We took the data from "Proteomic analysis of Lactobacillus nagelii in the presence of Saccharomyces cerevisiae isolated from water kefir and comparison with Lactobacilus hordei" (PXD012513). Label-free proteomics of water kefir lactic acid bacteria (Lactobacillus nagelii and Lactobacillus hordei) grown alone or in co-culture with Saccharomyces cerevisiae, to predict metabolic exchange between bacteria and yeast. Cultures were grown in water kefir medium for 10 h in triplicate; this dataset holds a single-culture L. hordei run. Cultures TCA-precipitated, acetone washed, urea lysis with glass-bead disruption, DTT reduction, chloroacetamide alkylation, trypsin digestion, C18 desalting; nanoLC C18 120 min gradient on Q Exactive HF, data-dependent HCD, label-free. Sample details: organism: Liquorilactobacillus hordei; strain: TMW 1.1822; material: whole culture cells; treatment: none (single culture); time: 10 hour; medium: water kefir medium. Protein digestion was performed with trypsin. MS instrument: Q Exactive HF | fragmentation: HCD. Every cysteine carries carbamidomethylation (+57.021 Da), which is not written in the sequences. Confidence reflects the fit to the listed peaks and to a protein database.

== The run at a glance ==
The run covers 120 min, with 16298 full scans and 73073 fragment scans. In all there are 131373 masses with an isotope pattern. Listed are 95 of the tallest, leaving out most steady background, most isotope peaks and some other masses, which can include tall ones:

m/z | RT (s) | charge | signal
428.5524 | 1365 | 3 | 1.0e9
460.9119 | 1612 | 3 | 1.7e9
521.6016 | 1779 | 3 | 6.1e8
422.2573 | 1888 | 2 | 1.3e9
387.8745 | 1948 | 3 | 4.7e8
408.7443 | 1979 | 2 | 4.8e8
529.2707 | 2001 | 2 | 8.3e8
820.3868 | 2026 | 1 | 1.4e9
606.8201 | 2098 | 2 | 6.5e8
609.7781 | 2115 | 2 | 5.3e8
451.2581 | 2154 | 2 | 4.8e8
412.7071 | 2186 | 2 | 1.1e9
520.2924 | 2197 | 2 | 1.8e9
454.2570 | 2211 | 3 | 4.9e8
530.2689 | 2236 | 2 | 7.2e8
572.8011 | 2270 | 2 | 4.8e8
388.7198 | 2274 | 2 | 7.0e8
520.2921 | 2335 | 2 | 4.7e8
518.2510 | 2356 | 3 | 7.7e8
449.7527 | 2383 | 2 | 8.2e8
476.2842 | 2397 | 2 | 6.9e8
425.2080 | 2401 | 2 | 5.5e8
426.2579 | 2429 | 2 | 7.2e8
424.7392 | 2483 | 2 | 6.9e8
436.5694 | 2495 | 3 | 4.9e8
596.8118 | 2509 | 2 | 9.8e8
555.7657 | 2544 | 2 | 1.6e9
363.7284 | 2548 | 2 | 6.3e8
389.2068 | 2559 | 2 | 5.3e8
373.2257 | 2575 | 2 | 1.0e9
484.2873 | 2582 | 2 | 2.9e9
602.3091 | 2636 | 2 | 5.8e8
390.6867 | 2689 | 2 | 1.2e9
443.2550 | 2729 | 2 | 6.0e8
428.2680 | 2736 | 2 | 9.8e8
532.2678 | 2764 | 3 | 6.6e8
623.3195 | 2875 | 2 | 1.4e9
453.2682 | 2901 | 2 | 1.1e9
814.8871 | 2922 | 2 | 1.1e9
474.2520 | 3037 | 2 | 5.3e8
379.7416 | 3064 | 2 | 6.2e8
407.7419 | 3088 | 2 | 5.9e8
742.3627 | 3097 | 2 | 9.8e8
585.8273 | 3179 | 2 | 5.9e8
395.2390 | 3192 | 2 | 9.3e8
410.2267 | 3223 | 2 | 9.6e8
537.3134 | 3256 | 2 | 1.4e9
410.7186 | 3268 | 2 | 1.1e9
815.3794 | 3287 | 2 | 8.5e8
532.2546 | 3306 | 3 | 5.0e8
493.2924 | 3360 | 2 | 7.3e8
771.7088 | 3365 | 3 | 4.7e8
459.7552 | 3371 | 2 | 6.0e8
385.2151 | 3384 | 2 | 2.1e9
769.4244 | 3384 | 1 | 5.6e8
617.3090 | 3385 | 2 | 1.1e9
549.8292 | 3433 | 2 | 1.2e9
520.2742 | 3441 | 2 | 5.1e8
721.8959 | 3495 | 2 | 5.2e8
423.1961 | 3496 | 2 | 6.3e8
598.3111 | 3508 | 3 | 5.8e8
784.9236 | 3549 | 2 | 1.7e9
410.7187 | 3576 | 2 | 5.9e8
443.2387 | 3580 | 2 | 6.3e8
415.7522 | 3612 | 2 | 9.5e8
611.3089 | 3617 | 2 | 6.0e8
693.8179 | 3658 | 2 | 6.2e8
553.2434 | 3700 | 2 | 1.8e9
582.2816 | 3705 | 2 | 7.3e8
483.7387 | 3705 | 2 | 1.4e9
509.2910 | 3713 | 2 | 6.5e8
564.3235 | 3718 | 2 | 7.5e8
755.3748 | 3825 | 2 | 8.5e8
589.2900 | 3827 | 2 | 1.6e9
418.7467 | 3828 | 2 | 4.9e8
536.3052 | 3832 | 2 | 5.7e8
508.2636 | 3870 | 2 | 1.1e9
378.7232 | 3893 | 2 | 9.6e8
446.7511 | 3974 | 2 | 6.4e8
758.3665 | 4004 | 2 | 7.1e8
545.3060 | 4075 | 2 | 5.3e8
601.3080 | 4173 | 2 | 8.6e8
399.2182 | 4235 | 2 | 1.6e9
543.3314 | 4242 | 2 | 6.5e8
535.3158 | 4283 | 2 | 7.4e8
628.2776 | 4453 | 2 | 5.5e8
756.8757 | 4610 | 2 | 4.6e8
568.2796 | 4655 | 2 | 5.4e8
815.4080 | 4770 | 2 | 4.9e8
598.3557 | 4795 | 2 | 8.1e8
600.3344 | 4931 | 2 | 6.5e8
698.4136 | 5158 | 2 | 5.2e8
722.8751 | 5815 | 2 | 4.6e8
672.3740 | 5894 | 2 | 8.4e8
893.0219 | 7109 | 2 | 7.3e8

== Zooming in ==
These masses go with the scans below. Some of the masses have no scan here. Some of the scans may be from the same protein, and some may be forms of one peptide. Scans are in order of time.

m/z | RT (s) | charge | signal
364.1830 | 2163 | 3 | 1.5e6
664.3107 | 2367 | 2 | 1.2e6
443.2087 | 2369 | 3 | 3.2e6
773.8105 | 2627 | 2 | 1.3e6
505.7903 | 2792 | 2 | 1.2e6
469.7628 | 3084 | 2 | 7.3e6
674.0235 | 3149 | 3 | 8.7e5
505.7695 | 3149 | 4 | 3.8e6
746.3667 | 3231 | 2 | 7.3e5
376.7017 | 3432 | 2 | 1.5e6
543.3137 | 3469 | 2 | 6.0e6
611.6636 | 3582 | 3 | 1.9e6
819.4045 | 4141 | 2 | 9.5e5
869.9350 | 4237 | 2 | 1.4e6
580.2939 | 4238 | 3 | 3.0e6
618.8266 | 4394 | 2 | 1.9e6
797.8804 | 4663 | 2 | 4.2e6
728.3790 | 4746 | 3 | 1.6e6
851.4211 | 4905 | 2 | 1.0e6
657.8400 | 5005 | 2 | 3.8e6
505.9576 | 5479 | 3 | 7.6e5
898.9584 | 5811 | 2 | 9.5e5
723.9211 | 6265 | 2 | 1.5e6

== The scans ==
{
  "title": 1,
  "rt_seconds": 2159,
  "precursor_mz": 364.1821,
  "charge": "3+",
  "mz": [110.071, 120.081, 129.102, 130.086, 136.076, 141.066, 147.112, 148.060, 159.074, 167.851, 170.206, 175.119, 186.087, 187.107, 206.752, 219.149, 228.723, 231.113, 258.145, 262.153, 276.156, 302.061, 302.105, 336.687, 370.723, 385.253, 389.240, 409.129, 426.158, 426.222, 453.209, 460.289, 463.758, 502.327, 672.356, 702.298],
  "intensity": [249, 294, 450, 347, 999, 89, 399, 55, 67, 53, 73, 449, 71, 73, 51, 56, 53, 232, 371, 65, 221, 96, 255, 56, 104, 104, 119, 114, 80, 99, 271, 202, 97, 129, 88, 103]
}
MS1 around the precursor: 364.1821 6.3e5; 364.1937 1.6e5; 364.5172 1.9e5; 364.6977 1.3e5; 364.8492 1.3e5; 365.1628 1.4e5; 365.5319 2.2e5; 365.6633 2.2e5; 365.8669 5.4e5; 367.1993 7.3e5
Best hit: CQHYLIEK (90%)
From: DNA topoisomerase 1 (topA, A0A3Q8CYL1, Liquorilactobacillus hordei)
Peaks accounted for: 136.076 [imm(Y)] | 129.102 [y1-H2O+] | 147.112 [y1+] | 258.145 [y2-H2O+] | 130.086 [y1-NH3+] | 110.071 [imm(H)] | 276.156 [y2+] | 502.327 [y4+] | 389.240 [y3+] | 409.129 [b3-NH3+] | 702.298 [b5+] | 426.158 [b3+]

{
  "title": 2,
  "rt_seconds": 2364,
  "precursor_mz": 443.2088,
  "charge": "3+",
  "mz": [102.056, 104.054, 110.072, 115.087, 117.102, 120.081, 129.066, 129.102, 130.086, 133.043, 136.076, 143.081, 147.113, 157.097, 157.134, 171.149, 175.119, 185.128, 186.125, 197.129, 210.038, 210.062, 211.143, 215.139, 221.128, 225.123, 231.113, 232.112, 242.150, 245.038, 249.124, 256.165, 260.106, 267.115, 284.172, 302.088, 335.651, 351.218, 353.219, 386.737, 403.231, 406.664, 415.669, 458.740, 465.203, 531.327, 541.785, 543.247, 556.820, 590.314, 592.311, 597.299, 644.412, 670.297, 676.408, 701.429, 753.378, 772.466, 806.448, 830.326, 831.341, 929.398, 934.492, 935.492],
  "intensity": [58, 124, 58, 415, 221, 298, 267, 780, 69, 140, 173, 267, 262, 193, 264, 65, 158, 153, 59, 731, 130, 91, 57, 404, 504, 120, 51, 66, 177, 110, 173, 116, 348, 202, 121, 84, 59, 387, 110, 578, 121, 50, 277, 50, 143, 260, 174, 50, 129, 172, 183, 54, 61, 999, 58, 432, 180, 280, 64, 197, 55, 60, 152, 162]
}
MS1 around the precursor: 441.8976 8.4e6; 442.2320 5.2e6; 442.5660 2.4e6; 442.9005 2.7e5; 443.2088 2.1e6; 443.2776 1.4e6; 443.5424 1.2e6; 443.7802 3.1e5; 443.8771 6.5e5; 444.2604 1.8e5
Best hit: EIGVVCPECHK (99%)
From: DNA topoisomerase 1 (topA, A0A3Q8CYL1, Liquorilactobacillus hordei)
Peaks accounted for: 670.297 [y5+] | 129.102 [y1-H2O+] | 215.139 [a2+] | 415.669 [y6++] | 147.113 [y1+] | 830.326 [y6+] | 465.203 [y7++] | 133.043 [imm(C(cam))] | 284.172 [y2+] | 225.123 [b2-H2O+] | 256.165 [internal-GVV] | 130.086 [y1-NH3+] | 929.398 [y7+] | 335.651 [y5++] | 110.072 [imm(H)] | 102.056 [a1+] | 543.247 [y9++] | 406.664 [y6-H2O++]
Probable second peptide in the scan: IAGLKVER, 2+, precursor 443.28. Ions: 175.119 [y1+] | 185.128 [b2+] | 242.150 [b3+] | 403.231 [y3+] | 531.327 [y4+] | 644.412 [y5+] | 701.429 [y6+] | 772.466 [y7+]

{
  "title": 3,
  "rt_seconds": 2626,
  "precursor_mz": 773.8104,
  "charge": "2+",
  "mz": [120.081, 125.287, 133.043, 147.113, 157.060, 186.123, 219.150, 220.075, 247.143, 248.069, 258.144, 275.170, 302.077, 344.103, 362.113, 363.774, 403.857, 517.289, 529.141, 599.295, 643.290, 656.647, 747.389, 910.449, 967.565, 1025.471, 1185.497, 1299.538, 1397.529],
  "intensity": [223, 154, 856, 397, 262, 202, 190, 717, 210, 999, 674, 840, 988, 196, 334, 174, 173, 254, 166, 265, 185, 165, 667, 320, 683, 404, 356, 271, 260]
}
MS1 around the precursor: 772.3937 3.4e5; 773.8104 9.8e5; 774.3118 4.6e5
Best hit: CSNCDYTEEIQK (99%)
From: DNA topoisomerase 1 (topA, A0A3Q8CYL1, Liquorilactobacillus hordei)
Peaks accounted for: 248.069 [b2+] | 133.043 [a1+] | 275.170 [y2+] | 220.075 [a2+] | 258.144 [y2-NH3+] | 747.389 [y6+] | 1025.471 [y8+] | 147.113 [y1+] | 1185.497 [y9+] | 362.113 [b3+] | 910.449 [y7+] | 1299.538 [y10+] | 517.289 [y4+] | 344.103 [b3-H2O+]

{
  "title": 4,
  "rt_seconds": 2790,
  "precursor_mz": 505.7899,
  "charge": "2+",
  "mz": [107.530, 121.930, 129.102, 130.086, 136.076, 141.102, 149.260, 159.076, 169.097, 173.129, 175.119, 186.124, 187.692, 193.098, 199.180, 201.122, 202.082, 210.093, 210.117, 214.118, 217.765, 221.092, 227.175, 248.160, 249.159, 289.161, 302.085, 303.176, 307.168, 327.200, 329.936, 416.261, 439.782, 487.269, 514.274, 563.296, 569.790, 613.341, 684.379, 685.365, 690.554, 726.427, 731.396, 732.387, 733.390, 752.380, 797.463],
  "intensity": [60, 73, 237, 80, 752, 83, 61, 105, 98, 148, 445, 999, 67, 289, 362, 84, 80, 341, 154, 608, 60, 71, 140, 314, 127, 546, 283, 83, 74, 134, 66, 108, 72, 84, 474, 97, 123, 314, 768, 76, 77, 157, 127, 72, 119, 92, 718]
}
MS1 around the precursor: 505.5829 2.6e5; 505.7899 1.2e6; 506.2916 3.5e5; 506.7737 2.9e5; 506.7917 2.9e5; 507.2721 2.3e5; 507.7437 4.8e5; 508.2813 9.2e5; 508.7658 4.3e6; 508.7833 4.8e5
Best hit: NVIAVGNPAR (99%)
From: Acetyltransferase (BSQ49_00195, A0A3S6QLL7, Liquorilactobacillus hordei)
Peaks accounted for: 186.124 [a2+] | 684.379 [y7+] | 797.463 [y8+] | 214.118 [b2+] | 514.274 [y5+] | 175.119 [y1+] | 613.341 [y6+] | 327.200 [b3+] | 169.097 [internal-PA] | 141.102 [internal-PA-CO]

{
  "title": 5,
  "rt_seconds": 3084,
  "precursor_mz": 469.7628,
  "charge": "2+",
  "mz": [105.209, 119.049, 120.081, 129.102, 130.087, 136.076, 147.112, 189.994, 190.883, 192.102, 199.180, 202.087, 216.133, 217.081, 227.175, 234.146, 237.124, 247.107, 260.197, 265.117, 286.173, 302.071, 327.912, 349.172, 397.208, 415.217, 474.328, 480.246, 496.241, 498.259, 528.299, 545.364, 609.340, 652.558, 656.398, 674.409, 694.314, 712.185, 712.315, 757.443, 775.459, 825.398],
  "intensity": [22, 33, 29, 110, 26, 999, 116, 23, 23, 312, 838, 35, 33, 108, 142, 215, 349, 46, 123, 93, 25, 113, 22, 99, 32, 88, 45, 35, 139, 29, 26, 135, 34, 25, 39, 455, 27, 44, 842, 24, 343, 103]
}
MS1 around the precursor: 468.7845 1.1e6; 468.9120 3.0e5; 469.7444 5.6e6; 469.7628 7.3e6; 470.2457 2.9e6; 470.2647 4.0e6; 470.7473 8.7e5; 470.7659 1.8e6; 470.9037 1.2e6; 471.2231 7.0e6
Best hit: YTEATLIK (99%)
From: DNA topoisomerase 1 (topA, A0A3Q8CYL1, Liquorilactobacillus hordei)
Peaks accounted for: 136.076 [imm(Y)] | 674.409 [y6+] | 237.124 [a2+] | 775.459 [y7+] | 545.364 [y5+] | 260.197 [y2+] | 147.112 [y1+] | 129.102 [y1-H2O+] | 265.117 [b2+] | 415.217 [internal-EATL] | 247.107 [b2-H2O+] | 474.328 [y4+] | 656.398 [y6-H2O+] | 130.087 [y1-NH3+] | 757.443 [y7-H2O+]
Probable second peptide in the scan: LISEFDSK, 2+, precursor 469.74. Ions: 227.175 [b2+] | 234.146 [y2+] | 349.172 [y3+] | 496.241 [y4+] | 712.315 [y6+] | 825.398 [y7+]

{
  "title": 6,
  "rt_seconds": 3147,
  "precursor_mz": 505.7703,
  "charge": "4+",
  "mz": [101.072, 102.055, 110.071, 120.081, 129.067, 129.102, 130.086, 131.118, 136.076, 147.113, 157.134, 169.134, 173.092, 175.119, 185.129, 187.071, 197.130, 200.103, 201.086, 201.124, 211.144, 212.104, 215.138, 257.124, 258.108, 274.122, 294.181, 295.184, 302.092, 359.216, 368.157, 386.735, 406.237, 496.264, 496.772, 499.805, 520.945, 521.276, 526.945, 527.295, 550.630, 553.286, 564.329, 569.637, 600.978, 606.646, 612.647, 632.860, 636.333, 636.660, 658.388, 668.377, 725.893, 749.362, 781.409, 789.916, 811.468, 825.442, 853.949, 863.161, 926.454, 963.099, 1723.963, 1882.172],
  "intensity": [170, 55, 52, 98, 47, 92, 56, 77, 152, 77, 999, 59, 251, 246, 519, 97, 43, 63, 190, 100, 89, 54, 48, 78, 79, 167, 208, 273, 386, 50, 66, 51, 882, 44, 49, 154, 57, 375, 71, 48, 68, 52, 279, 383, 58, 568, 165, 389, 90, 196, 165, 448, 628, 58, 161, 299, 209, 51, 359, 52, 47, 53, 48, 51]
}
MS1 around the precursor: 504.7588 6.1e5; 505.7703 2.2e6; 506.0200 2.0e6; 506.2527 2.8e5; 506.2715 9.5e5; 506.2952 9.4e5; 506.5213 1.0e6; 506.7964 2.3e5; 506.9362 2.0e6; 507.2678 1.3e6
Best hit: LAEGAQDAHEAIRPSSVLR (99%)
From: DNA topoisomerase 1 (topA, A0A3Q8CYL1, Liquorilactobacillus hordei)
Peaks accounted for: 157.134 [a2+] | 725.893 [y13++] | 185.129 [b2+] | 668.377 [y12++] | 632.860 [y11++] | 569.637 [y16+++] | 853.949 [y16++] | 789.916 [y14++] | 564.329 [y10++] | 173.092 [internal-AE-CO] | 175.119 [y1+] | 201.086 [internal-AE] | 101.072 [imm(Q)] | 612.647 [y17+++] | 658.388 [y6+] | 781.409 [y14-NH3++] | 499.805 [y9++] | 187.071 [internal-EG] | 636.333 [y18+++] | 258.108 [internal-AEG] | 257.124 [internal-GAQ] | 526.945 [y14+++] | 550.630 [y15+++] | 200.103 [internal-AQ] | 102.055 [imm(E)] | 110.071 [imm(H)] | 825.442 [y15++] | 129.067 [internal-GA]

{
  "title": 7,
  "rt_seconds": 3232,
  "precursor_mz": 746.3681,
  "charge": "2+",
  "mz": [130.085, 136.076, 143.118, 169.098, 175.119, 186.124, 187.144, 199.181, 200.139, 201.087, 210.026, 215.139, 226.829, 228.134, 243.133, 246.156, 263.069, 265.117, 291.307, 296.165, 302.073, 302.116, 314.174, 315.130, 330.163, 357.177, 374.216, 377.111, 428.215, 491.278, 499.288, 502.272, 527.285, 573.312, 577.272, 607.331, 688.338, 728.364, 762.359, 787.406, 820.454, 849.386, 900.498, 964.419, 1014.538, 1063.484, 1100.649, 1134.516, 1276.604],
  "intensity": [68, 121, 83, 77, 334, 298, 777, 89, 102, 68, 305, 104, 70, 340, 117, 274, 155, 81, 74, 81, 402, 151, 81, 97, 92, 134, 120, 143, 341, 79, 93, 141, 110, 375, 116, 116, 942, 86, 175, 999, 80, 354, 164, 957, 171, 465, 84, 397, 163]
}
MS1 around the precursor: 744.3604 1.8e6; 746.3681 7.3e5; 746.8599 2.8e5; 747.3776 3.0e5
Best hit: TIDM(+15.99)NLVDAQQAR picked at isotope +1 (99%)
From: DNA topoisomerase 1 (topA, A0A3Q8CYL1, Liquorilactobacillus hordei)
Peaks accounted for: 787.406 [y7+] | 688.338 [y6+] | 187.144 [a2+] | 573.312 [y5+] | 228.134 [internal-NL] | 175.119 [y1+] | 246.156 [y2+] | 1014.538 [y9+] | 900.498 [y8+] | 1276.604 [y11+] | 263.069 [internal-DM(+15.99)] | 377.111 [internal-DM(+15.99)N] | 502.272 [y4+] | 374.216 [y3+] | 215.139 [b2+] | 200.139 [internal-NL-CO] | 315.130 [internal-DAQ] | 330.163 [b3+]

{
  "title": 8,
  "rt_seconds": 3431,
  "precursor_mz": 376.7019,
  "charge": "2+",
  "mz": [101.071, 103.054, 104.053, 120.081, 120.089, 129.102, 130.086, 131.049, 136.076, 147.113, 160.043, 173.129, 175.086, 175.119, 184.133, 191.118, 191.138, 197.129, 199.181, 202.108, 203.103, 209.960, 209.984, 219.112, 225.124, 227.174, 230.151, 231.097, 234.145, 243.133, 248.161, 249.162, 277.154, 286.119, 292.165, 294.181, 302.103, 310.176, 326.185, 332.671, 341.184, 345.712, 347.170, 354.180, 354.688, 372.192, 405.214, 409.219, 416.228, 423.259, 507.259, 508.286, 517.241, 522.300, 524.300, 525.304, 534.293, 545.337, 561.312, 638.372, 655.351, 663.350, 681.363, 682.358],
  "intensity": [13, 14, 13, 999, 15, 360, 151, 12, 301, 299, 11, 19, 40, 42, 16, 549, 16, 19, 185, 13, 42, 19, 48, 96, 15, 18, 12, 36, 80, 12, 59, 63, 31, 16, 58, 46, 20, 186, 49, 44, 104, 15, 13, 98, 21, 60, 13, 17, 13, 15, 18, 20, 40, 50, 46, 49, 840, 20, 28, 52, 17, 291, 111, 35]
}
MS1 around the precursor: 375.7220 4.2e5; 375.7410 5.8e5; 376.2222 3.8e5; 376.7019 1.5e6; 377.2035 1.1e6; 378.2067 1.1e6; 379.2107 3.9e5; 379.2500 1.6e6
Best hit: unidentified

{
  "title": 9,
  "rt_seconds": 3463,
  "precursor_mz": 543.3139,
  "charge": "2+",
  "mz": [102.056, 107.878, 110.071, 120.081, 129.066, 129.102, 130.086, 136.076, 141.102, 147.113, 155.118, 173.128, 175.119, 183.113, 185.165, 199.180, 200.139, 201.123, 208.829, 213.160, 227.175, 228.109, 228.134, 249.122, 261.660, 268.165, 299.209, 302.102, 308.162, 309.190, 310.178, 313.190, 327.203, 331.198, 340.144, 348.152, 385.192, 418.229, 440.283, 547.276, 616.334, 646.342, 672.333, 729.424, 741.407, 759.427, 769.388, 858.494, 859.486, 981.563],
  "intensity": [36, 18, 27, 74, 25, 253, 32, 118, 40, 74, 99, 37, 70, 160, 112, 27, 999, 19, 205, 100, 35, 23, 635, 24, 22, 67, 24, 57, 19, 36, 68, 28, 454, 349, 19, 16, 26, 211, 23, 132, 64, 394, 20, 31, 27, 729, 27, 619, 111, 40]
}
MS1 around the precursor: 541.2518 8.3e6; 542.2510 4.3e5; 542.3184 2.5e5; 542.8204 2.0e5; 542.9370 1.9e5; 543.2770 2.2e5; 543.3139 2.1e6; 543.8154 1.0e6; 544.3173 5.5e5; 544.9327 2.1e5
Best hit: NLVIVESPSK (99%)
From: DNA topoisomerase 1 (topA, A0A3Q8CYL1, Liquorilactobacillus hordei)
Peaks accounted for: 200.139 [a2+] | 759.427 [y7+] | 228.134 [b2+] | 858.494 [y8+] | 327.203 [b3+] | 646.342 [y6+] | 331.198 [y3+] | 129.102 [y1-H2O+] | 418.229 [y4+] | 547.276 [y5+] | 185.165 [internal-LV-CO] | 213.160 [internal-LV] | 147.113 [y1+] | 310.178 [b3-NH3+] | 102.056 [imm(E)] | 309.190 [b3-H2O+] | 130.086 [y1-NH3+] | 313.190 [y3-H2O+] | 741.407 [y7-H2O+] | 299.209 [a3+] | 440.283 [b4+]

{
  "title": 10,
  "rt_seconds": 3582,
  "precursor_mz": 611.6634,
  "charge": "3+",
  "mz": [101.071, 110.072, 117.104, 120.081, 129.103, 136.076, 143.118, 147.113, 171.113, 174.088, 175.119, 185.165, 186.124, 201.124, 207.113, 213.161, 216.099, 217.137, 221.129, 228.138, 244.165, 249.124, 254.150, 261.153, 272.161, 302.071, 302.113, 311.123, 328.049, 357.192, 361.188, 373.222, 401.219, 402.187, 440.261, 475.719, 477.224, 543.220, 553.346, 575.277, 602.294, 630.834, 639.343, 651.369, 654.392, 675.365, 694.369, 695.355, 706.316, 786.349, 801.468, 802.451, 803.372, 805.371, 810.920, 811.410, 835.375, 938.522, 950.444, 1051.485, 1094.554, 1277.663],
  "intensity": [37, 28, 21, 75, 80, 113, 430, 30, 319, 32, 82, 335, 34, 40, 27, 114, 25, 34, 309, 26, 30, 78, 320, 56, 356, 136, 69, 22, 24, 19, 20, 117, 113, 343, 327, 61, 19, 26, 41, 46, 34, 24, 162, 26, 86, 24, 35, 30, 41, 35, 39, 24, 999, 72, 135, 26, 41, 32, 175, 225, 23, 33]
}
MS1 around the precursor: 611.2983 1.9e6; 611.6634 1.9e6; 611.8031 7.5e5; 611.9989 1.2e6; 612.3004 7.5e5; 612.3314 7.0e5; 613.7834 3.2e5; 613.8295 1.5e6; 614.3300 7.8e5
Best hit: LVTNQPNQHFTLPPAR (99%)
From: DNA topoisomerase 1 (topA, A0A3Q8CYL1, Liquorilactobacillus hordei)
Peaks accounted for: 185.165 [a2+] | 440.261 [y4+] | 639.343 [y11++] | 810.920 [y14++] | 213.161 [b2+] | 654.392 [y6+] | 175.119 [y1+] | 120.081 [imm(F)] | 553.346 [y5+] | 801.468 [y7+] | 101.071 [imm(Q)] | 694.369 [y12-H2O++] | 1277.663 [y11+] | 938.522 [y8+] | 110.072 [imm(H)] | 630.834 [y11-NH3++] | 477.224 [internal-PNQH]
Probable second peptide in the scan: AVTFPMNAENK, 2+, precursor 611.30. Ions: 147.113 [y1+] | 171.113 [b2+] | 272.161 [b3+] | 575.277 [y5+] | 706.316 [y6+] | 803.372 [y7+] | 950.444 [y8+] | 1051.485 [y9+]

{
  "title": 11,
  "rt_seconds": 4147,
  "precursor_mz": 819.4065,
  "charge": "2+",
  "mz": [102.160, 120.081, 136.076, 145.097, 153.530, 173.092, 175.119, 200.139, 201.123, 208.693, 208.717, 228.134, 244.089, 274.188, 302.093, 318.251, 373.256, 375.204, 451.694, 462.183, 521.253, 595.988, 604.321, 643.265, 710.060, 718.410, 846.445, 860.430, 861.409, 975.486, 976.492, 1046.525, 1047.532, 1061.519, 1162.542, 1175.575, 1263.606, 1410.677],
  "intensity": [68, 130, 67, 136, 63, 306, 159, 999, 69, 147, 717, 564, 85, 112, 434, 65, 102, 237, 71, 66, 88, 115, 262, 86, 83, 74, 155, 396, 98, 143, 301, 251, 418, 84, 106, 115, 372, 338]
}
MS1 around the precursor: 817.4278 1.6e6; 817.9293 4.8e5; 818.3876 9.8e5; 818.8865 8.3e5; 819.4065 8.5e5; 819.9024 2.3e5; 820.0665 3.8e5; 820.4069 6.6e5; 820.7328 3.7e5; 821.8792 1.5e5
Best hit: NIFTTSNPEIESASK (90%)
From: Acetyltransferase (BSQ49_00195, A0A3S6QLL7, Liquorilactobacillus hordei)
Peaks accounted for: 200.139 [a2+] | 228.134 [b2+] | 860.430 [y8+] | 1263.606 [y12+] | 1410.677 [y13+] | 375.204 [b3+] | 120.081 [imm(F)] | 1162.542 [y11+] | 521.253 [y5+] | 1061.519 [y10+]
Probable second peptide in the scan: TASSDQAEEICAVVR, 2+, precursor 818.38. Ions: 173.092 [b2+] | 175.119 [y1+] | 274.188 [y2+] | 373.256 [y3+] | 462.183 [b5+] | 604.321 [y5+] | 846.445 [y7+] | 975.486 [y8+] | 1046.525 [y9+]

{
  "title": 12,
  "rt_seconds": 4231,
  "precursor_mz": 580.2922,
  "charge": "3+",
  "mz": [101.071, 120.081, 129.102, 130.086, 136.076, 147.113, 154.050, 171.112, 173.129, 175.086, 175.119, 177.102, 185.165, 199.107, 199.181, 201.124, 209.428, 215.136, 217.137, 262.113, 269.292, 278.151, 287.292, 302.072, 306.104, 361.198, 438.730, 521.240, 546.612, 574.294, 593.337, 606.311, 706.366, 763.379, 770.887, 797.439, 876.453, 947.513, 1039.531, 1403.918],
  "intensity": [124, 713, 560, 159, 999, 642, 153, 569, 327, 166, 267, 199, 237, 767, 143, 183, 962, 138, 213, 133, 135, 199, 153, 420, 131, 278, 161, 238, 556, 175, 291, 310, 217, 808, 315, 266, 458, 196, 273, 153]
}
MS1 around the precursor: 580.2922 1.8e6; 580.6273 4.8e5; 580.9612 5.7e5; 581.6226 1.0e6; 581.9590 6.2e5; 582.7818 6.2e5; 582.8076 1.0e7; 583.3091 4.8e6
Best hit: TPESLTAYLNKDQMK (99%)
From: DNA topoisomerase 1 (topA, A0A3Q8CYL1, Liquorilactobacillus hordei)
Peaks accounted for: 136.076 [imm(Y)] | 763.379 [y6+] | 199.107 [b2+] | 147.113 [y1+] | 171.112 [a2+] | 129.102 [y1-H2O+] | 546.612 [y14+++] | 876.453 [y7+] | 173.129 [internal-SL-CO] | 770.887 [y13++] | 606.311 [y10++] | 1039.531 [y8+] | 521.240 [y4+] | 706.366 [y12++] | 278.151 [y2+] | 201.124 [internal-SL] | 574.294 [precursor-H2O+++] | 438.730 [y7++] | 130.086 [y1-NH3+] | 101.071 [imm(Q)]

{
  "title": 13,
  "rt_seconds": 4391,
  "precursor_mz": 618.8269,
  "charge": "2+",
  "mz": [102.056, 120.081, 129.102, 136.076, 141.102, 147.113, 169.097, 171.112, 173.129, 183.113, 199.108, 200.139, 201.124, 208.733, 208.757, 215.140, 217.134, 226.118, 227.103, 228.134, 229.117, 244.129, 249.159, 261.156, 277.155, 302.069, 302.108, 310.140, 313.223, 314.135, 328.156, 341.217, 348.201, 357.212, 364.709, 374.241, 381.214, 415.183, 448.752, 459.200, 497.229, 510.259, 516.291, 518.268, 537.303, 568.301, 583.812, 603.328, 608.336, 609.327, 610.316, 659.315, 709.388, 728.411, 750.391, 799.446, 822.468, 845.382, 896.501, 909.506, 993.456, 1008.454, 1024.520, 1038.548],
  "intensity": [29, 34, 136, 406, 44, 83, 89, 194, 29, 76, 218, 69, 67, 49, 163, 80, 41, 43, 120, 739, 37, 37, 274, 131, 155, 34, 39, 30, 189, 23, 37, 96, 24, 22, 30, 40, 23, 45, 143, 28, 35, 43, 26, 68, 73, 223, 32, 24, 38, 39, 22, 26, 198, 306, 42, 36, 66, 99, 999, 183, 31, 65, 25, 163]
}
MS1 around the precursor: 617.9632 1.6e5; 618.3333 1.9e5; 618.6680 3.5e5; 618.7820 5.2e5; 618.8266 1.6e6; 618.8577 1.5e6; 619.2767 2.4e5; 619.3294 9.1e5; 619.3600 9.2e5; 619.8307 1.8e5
Relative to scan 12, the neutral mass is about 502.22 Da lighter. Recurring here: scan 12's b2+ and y1+. Shifted by that mass: scan 12's y6+ to 261.156 (y2+ here), y7+ to 374.241 (y3+ here), y8+ to 537.303 (y4+ here).
Best hit: TPESLTAYLNK (99%)
From: DNA topoisomerase 1 (topA, A0A3Q8CYL1, Liquorilactobacillus hordei)
Peaks accounted for: 136.076 [imm(Y)] | 568.301 [y10++] | 199.108 [b2+] | 709.388 [y6+] | 171.112 [a2+] | 909.506 [y8+] | 1038.548 [y9+] | 129.102 [y1-H2O+] | 261.156 [y2+] | 147.113 [y1+] | 537.303 [y4+] | 822.468 [y7+] | 415.183 [b4+] | 510.259 [b5-H2O+] | 374.241 [y3+] | 608.336 [y5+] | 244.129 [y2-NH3+] | 310.140 [b3-H2O+] | 102.056 [imm(E)] | 314.135 [internal-PES] | 610.316 [precursor-NH3++] | 357.212 [y3-NH3+]
Probable second peptide in the scan: GGLIPAPIHSFK, 2+, precursor 618.86. Ions: 228.134 [b3+] | 341.217 [b4+] | 381.214 [y3+] | 728.411 [y6+] | 799.446 [y7+] | 896.501 [y8+]

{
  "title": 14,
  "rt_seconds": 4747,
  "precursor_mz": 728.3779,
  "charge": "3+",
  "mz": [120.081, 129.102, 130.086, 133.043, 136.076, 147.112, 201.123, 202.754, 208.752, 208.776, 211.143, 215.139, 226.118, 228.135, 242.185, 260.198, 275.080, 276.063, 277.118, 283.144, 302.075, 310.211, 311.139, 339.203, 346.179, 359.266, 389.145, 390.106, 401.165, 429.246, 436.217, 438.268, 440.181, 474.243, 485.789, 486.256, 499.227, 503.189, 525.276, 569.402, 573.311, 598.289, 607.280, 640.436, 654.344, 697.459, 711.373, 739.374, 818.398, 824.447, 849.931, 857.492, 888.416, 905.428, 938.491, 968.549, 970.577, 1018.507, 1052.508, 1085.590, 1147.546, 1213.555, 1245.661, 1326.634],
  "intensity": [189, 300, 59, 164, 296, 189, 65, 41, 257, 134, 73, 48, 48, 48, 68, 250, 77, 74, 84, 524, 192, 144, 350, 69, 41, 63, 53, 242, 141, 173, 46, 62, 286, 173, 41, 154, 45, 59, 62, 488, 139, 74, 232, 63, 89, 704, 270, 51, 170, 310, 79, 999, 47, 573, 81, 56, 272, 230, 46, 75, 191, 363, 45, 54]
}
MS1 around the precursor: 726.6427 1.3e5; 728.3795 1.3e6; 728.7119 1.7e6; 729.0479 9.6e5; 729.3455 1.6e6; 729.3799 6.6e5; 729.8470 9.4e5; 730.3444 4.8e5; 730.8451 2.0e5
Best hit: IKDEPAGINCDICGAPLVIK (99%)
From: DNA topoisomerase 1 (topA, A0A3Q8CYL1, Liquorilactobacillus hordei)
Peaks accounted for: 857.492 [y8+] | 697.459 [y7+] | 569.402 [y5+] | 1213.555 [b11+] | 824.447 [b8+] | 129.102 [y1-H2O+] | 970.577 [y9+] | 711.373 [b7+] | 260.198 [y2+] | 390.106 [internal-NCD] | 607.280 [b11++] | 147.112 [y1+] | 429.246 [y8++] | 133.043 [imm(C(cam))] | 486.256 [b4+] | 310.211 [internal-PLV] | 654.344 [b6+] | 938.491 [b9+] | 275.080 [internal-NC] | 1085.590 [y10+] | 276.063 [internal-CD] | 211.143 [internal-PL] | 339.203 [b3-H2O+] | 242.185 [b2+] | 640.436 [y6+] | 359.266 [y3+] | 130.086 [y1-NH3+] | 503.189 [internal-INCD] | 1326.634 [b12+] | 228.135 [internal-IN] | 226.118 [internal-PAG] | 485.789 [y9++]
Probable second peptide in the scan: YFEISNMVQNGR, 2+, precursor 729.35. Ions: 311.139 [b2+] | 440.181 [b3+] | 474.243 [y4+] | 573.311 [y5+] | 818.398 [y7+] | 905.428 [y8+] | 1018.507 [y9+] | 1147.546 [y10+]

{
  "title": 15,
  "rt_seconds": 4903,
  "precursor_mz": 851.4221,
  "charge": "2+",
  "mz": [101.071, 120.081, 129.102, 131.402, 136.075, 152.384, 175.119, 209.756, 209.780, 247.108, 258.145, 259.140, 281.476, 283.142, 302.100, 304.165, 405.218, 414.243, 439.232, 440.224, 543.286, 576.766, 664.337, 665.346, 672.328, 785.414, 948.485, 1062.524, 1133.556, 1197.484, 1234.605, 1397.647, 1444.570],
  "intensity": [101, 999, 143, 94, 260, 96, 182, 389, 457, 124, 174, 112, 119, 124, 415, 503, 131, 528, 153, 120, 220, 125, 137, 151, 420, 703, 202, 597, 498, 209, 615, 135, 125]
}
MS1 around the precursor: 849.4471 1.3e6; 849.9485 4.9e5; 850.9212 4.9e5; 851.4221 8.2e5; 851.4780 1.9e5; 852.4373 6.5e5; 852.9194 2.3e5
Best hit: VGFYTANYLEEPAAR picked at isotope +1 (99%)
From: Acetyltransferase (BSQ49_00195, A0A3S6QLL7, Liquorilactobacillus hordei)
Peaks accounted for: 120.081 [imm(F)] | 785.414 [y7+] | 1234.605 [y11+] | 1062.524 [y9+] | 414.243 [y4+] | 304.165 [b3+] | 1133.556 [y10+] | 672.328 [y6+] | 136.075 [imm(Y)] | 543.286 [y5+] | 948.485 [y8+] | 175.119 [y1+] | 129.102 [a2+] | 1397.647 [y12+]

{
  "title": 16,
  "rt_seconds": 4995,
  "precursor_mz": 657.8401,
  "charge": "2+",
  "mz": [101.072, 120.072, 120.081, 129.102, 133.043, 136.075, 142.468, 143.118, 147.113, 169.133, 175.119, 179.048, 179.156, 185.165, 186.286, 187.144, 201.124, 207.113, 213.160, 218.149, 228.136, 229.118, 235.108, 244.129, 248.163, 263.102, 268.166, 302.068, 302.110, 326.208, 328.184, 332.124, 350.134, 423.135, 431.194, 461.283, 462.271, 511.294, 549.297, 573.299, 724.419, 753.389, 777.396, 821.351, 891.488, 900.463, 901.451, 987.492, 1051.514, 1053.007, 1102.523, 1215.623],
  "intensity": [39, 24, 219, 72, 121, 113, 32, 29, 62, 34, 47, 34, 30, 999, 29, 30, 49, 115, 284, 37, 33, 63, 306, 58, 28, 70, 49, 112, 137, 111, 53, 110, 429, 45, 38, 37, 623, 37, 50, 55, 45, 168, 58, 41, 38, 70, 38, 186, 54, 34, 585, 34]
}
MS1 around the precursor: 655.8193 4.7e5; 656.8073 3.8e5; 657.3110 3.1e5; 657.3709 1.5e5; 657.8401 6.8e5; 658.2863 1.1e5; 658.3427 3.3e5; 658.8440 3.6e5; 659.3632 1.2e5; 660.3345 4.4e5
Best hit: VIDSFYQPFAK (99%)
From: DNA topoisomerase 1 (topA, A0A3Q8CYL1, Liquorilactobacillus hordei)
Peaks accounted for: 185.165 [a2+] | 462.271 [y4+] | 1102.523 [y9+] | 350.134 [internal-DSF] | 235.108 [internal-SF] | 213.160 [b2+] | 120.081 [imm(F)] | 987.492 [y8+] | 753.389 [y6+] | 207.113 [internal-SF-CO] | 136.075 [imm(Y)] | 332.124 [internal-DSF-H2O] | 129.102 [y1-H2O+] | 900.463 [y7+] | 229.118 [internal-ID] | 147.113 [y1+] | 573.299 [y5-NH3+] | 328.184 [b3+] | 201.124 [y2-NH3+] | 101.072 [imm(Q)] | 218.149 [y2+] | 1215.623 [y10+]

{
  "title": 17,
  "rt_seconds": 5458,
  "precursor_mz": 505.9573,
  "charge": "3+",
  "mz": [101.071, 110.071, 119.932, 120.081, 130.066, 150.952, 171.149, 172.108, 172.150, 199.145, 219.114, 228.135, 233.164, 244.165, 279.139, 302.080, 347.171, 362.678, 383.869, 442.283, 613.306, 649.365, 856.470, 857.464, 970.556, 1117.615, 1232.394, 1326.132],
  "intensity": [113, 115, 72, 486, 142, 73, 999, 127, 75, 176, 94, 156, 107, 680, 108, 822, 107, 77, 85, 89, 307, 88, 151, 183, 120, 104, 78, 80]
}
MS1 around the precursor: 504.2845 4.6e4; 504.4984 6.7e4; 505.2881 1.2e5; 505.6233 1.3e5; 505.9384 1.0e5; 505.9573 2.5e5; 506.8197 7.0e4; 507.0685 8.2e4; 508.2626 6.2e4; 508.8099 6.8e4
Best hit: unassigned

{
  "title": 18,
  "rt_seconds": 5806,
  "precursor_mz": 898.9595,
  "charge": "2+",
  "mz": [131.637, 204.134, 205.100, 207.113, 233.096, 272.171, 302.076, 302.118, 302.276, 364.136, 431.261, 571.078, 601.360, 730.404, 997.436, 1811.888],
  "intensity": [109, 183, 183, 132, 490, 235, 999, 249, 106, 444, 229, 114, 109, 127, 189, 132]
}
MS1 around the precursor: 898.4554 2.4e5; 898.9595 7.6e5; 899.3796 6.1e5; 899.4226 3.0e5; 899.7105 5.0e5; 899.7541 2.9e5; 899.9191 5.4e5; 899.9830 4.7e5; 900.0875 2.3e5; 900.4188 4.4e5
Best hit: TMMVAQQLYEGINIGK picked at isotope +1 (55%) / TMMVAQQLYEGINLGK picked at isotope +1 (35%)
From: DNA topoisomerase 1 (topA, A0A3Q8CYL1, Liquorilactobacillus hordei)
Peaks accounted for (first sequence): 233.096 [b2+] | 364.136 [b3+] | 431.261 [y4+] | 205.100 [a2+] | 204.134 [y2+] | 730.404 [y7+] | 601.360 [y6+]

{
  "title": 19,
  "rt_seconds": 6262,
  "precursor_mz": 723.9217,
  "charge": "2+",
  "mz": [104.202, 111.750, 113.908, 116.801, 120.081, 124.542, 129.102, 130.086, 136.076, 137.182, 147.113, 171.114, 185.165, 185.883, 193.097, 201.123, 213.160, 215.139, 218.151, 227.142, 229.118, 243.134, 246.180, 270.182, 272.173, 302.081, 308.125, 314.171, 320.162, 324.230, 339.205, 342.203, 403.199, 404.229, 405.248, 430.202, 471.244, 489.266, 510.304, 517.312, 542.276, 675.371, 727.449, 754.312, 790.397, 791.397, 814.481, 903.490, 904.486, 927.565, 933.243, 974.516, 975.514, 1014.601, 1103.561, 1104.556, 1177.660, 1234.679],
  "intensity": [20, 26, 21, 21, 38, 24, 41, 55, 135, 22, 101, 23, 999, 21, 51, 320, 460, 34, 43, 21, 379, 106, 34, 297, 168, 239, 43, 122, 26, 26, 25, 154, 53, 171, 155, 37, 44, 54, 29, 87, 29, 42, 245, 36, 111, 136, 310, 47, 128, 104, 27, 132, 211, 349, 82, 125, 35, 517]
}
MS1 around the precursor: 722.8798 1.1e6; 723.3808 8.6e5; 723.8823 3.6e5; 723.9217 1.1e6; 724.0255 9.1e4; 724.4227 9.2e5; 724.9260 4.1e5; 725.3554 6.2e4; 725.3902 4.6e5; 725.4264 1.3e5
Best hit: LVGYSISPILWAK (80%) / LVGYSISPLLWAK (20%)
From: DNA topoisomerase 1 (topA, A0A3Q8CYL1, Liquorilactobacillus hordei)
Peaks accounted for (first sequence): 185.165 [a2+] | 1234.679 [y11+] | 213.160 [b2+] | 1014.601 [y9+] | 201.123 [y2-NH3+] | 814.481 [y7+] | 270.182 [b3+] | 727.449 [y6+] | 404.229 [y3+] | 136.076 [imm(Y)] | 927.565 [y8+] | 147.113 [y1+] | 517.312 [y4+] | 130.086 [y1-NH3+] | 308.125 [internal-GYS] | 218.151 [y2+] | 129.102 [y1-H2O+] | 1177.660 [y10+] | 510.304 [internal-PILW] | 324.230 [internal-PIL] | 320.162 [internal-VGY]
Probable second peptide in the scan: DLLEALDSVNEVK, 2+, precursor 722.88. Ions: 229.118 [b2+] | 246.180 [y2+] | 342.203 [b3+] | 471.244 [b4+] | 489.266 [y4+] | 675.371 [y6+] | 790.397 [y7+] | 974.516 [y9+] | 1103.561 [y10+]

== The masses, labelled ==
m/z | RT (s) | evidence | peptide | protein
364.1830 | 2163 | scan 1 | CQHYLIEK | topA
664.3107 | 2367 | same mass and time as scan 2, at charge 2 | EIGVVCPECHK | topA
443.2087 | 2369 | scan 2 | EIGVVCPECHK | topA
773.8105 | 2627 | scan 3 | CSNCDYTEEIQK | topA
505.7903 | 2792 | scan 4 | NVIAVGNPAR | Acetyltransferase (A0A3S6QLL7)
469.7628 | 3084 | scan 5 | YTEATLIK | topA
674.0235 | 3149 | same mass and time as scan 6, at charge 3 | LAEGAQDAHEAIRPSSVLR | topA
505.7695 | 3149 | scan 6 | LAEGAQDAHEAIRPSSVLR | topA
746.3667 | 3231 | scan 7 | TIDM(+15.99)NLVDAQQAR picked at isotope +1 | topA
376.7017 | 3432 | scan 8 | unknown | -
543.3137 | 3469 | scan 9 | NLVIVESPSK | topA
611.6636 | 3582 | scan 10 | LVTNQPNQHFTLPPAR | topA
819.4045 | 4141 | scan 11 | NIFTTSNPEIESASK | Acetyltransferase (A0A3S6QLL7)
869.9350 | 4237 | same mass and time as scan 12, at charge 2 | TPESLTAYLNKDQMK | topA
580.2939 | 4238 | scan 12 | TPESLTAYLNKDQMK | topA
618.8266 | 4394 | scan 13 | TPESLTAYLNK | topA
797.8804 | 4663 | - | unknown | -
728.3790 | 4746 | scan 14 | IKDEPAGINCDICGAPLVIK | topA
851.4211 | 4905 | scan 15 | VGFYTANYLEEPAAR picked at isotope +1 | Acetyltransferase (A0A3S6QLL7)
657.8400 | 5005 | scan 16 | VIDSFYQPFAK | topA
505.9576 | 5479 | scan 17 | unknown | -
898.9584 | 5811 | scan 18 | TMMVAQQLYEGINIGK picked at isotope +1 (I or L uncertain) | topA
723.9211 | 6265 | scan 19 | LVGYSISPILWAK (I or L uncertain) | topA

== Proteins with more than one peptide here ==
- Scans 1, 2, 3, 5, 6, 7, 9, 10, 12, 13, 14, 16, 18 and 19: 14 peptides of DNA topoisomerase 1 (topA, A0A3Q8CYL1, Liquorilactobacillus hordei). These scans cover residues 17-26, 140-152, 158-170, 288-303, 350-383, 453-476, 555-565, 579-598, 623-633, 672-679 and 689-700 of its 700 residues.
- Scans 4, 11 and 15: 3 peptides of Acetyltransferase (BSQ49_00195, A0A3S6QLL7, Liquorilactobacillus hordei). These scans cover residues 14-28, 109-123 and 172-181 of its 189 residues.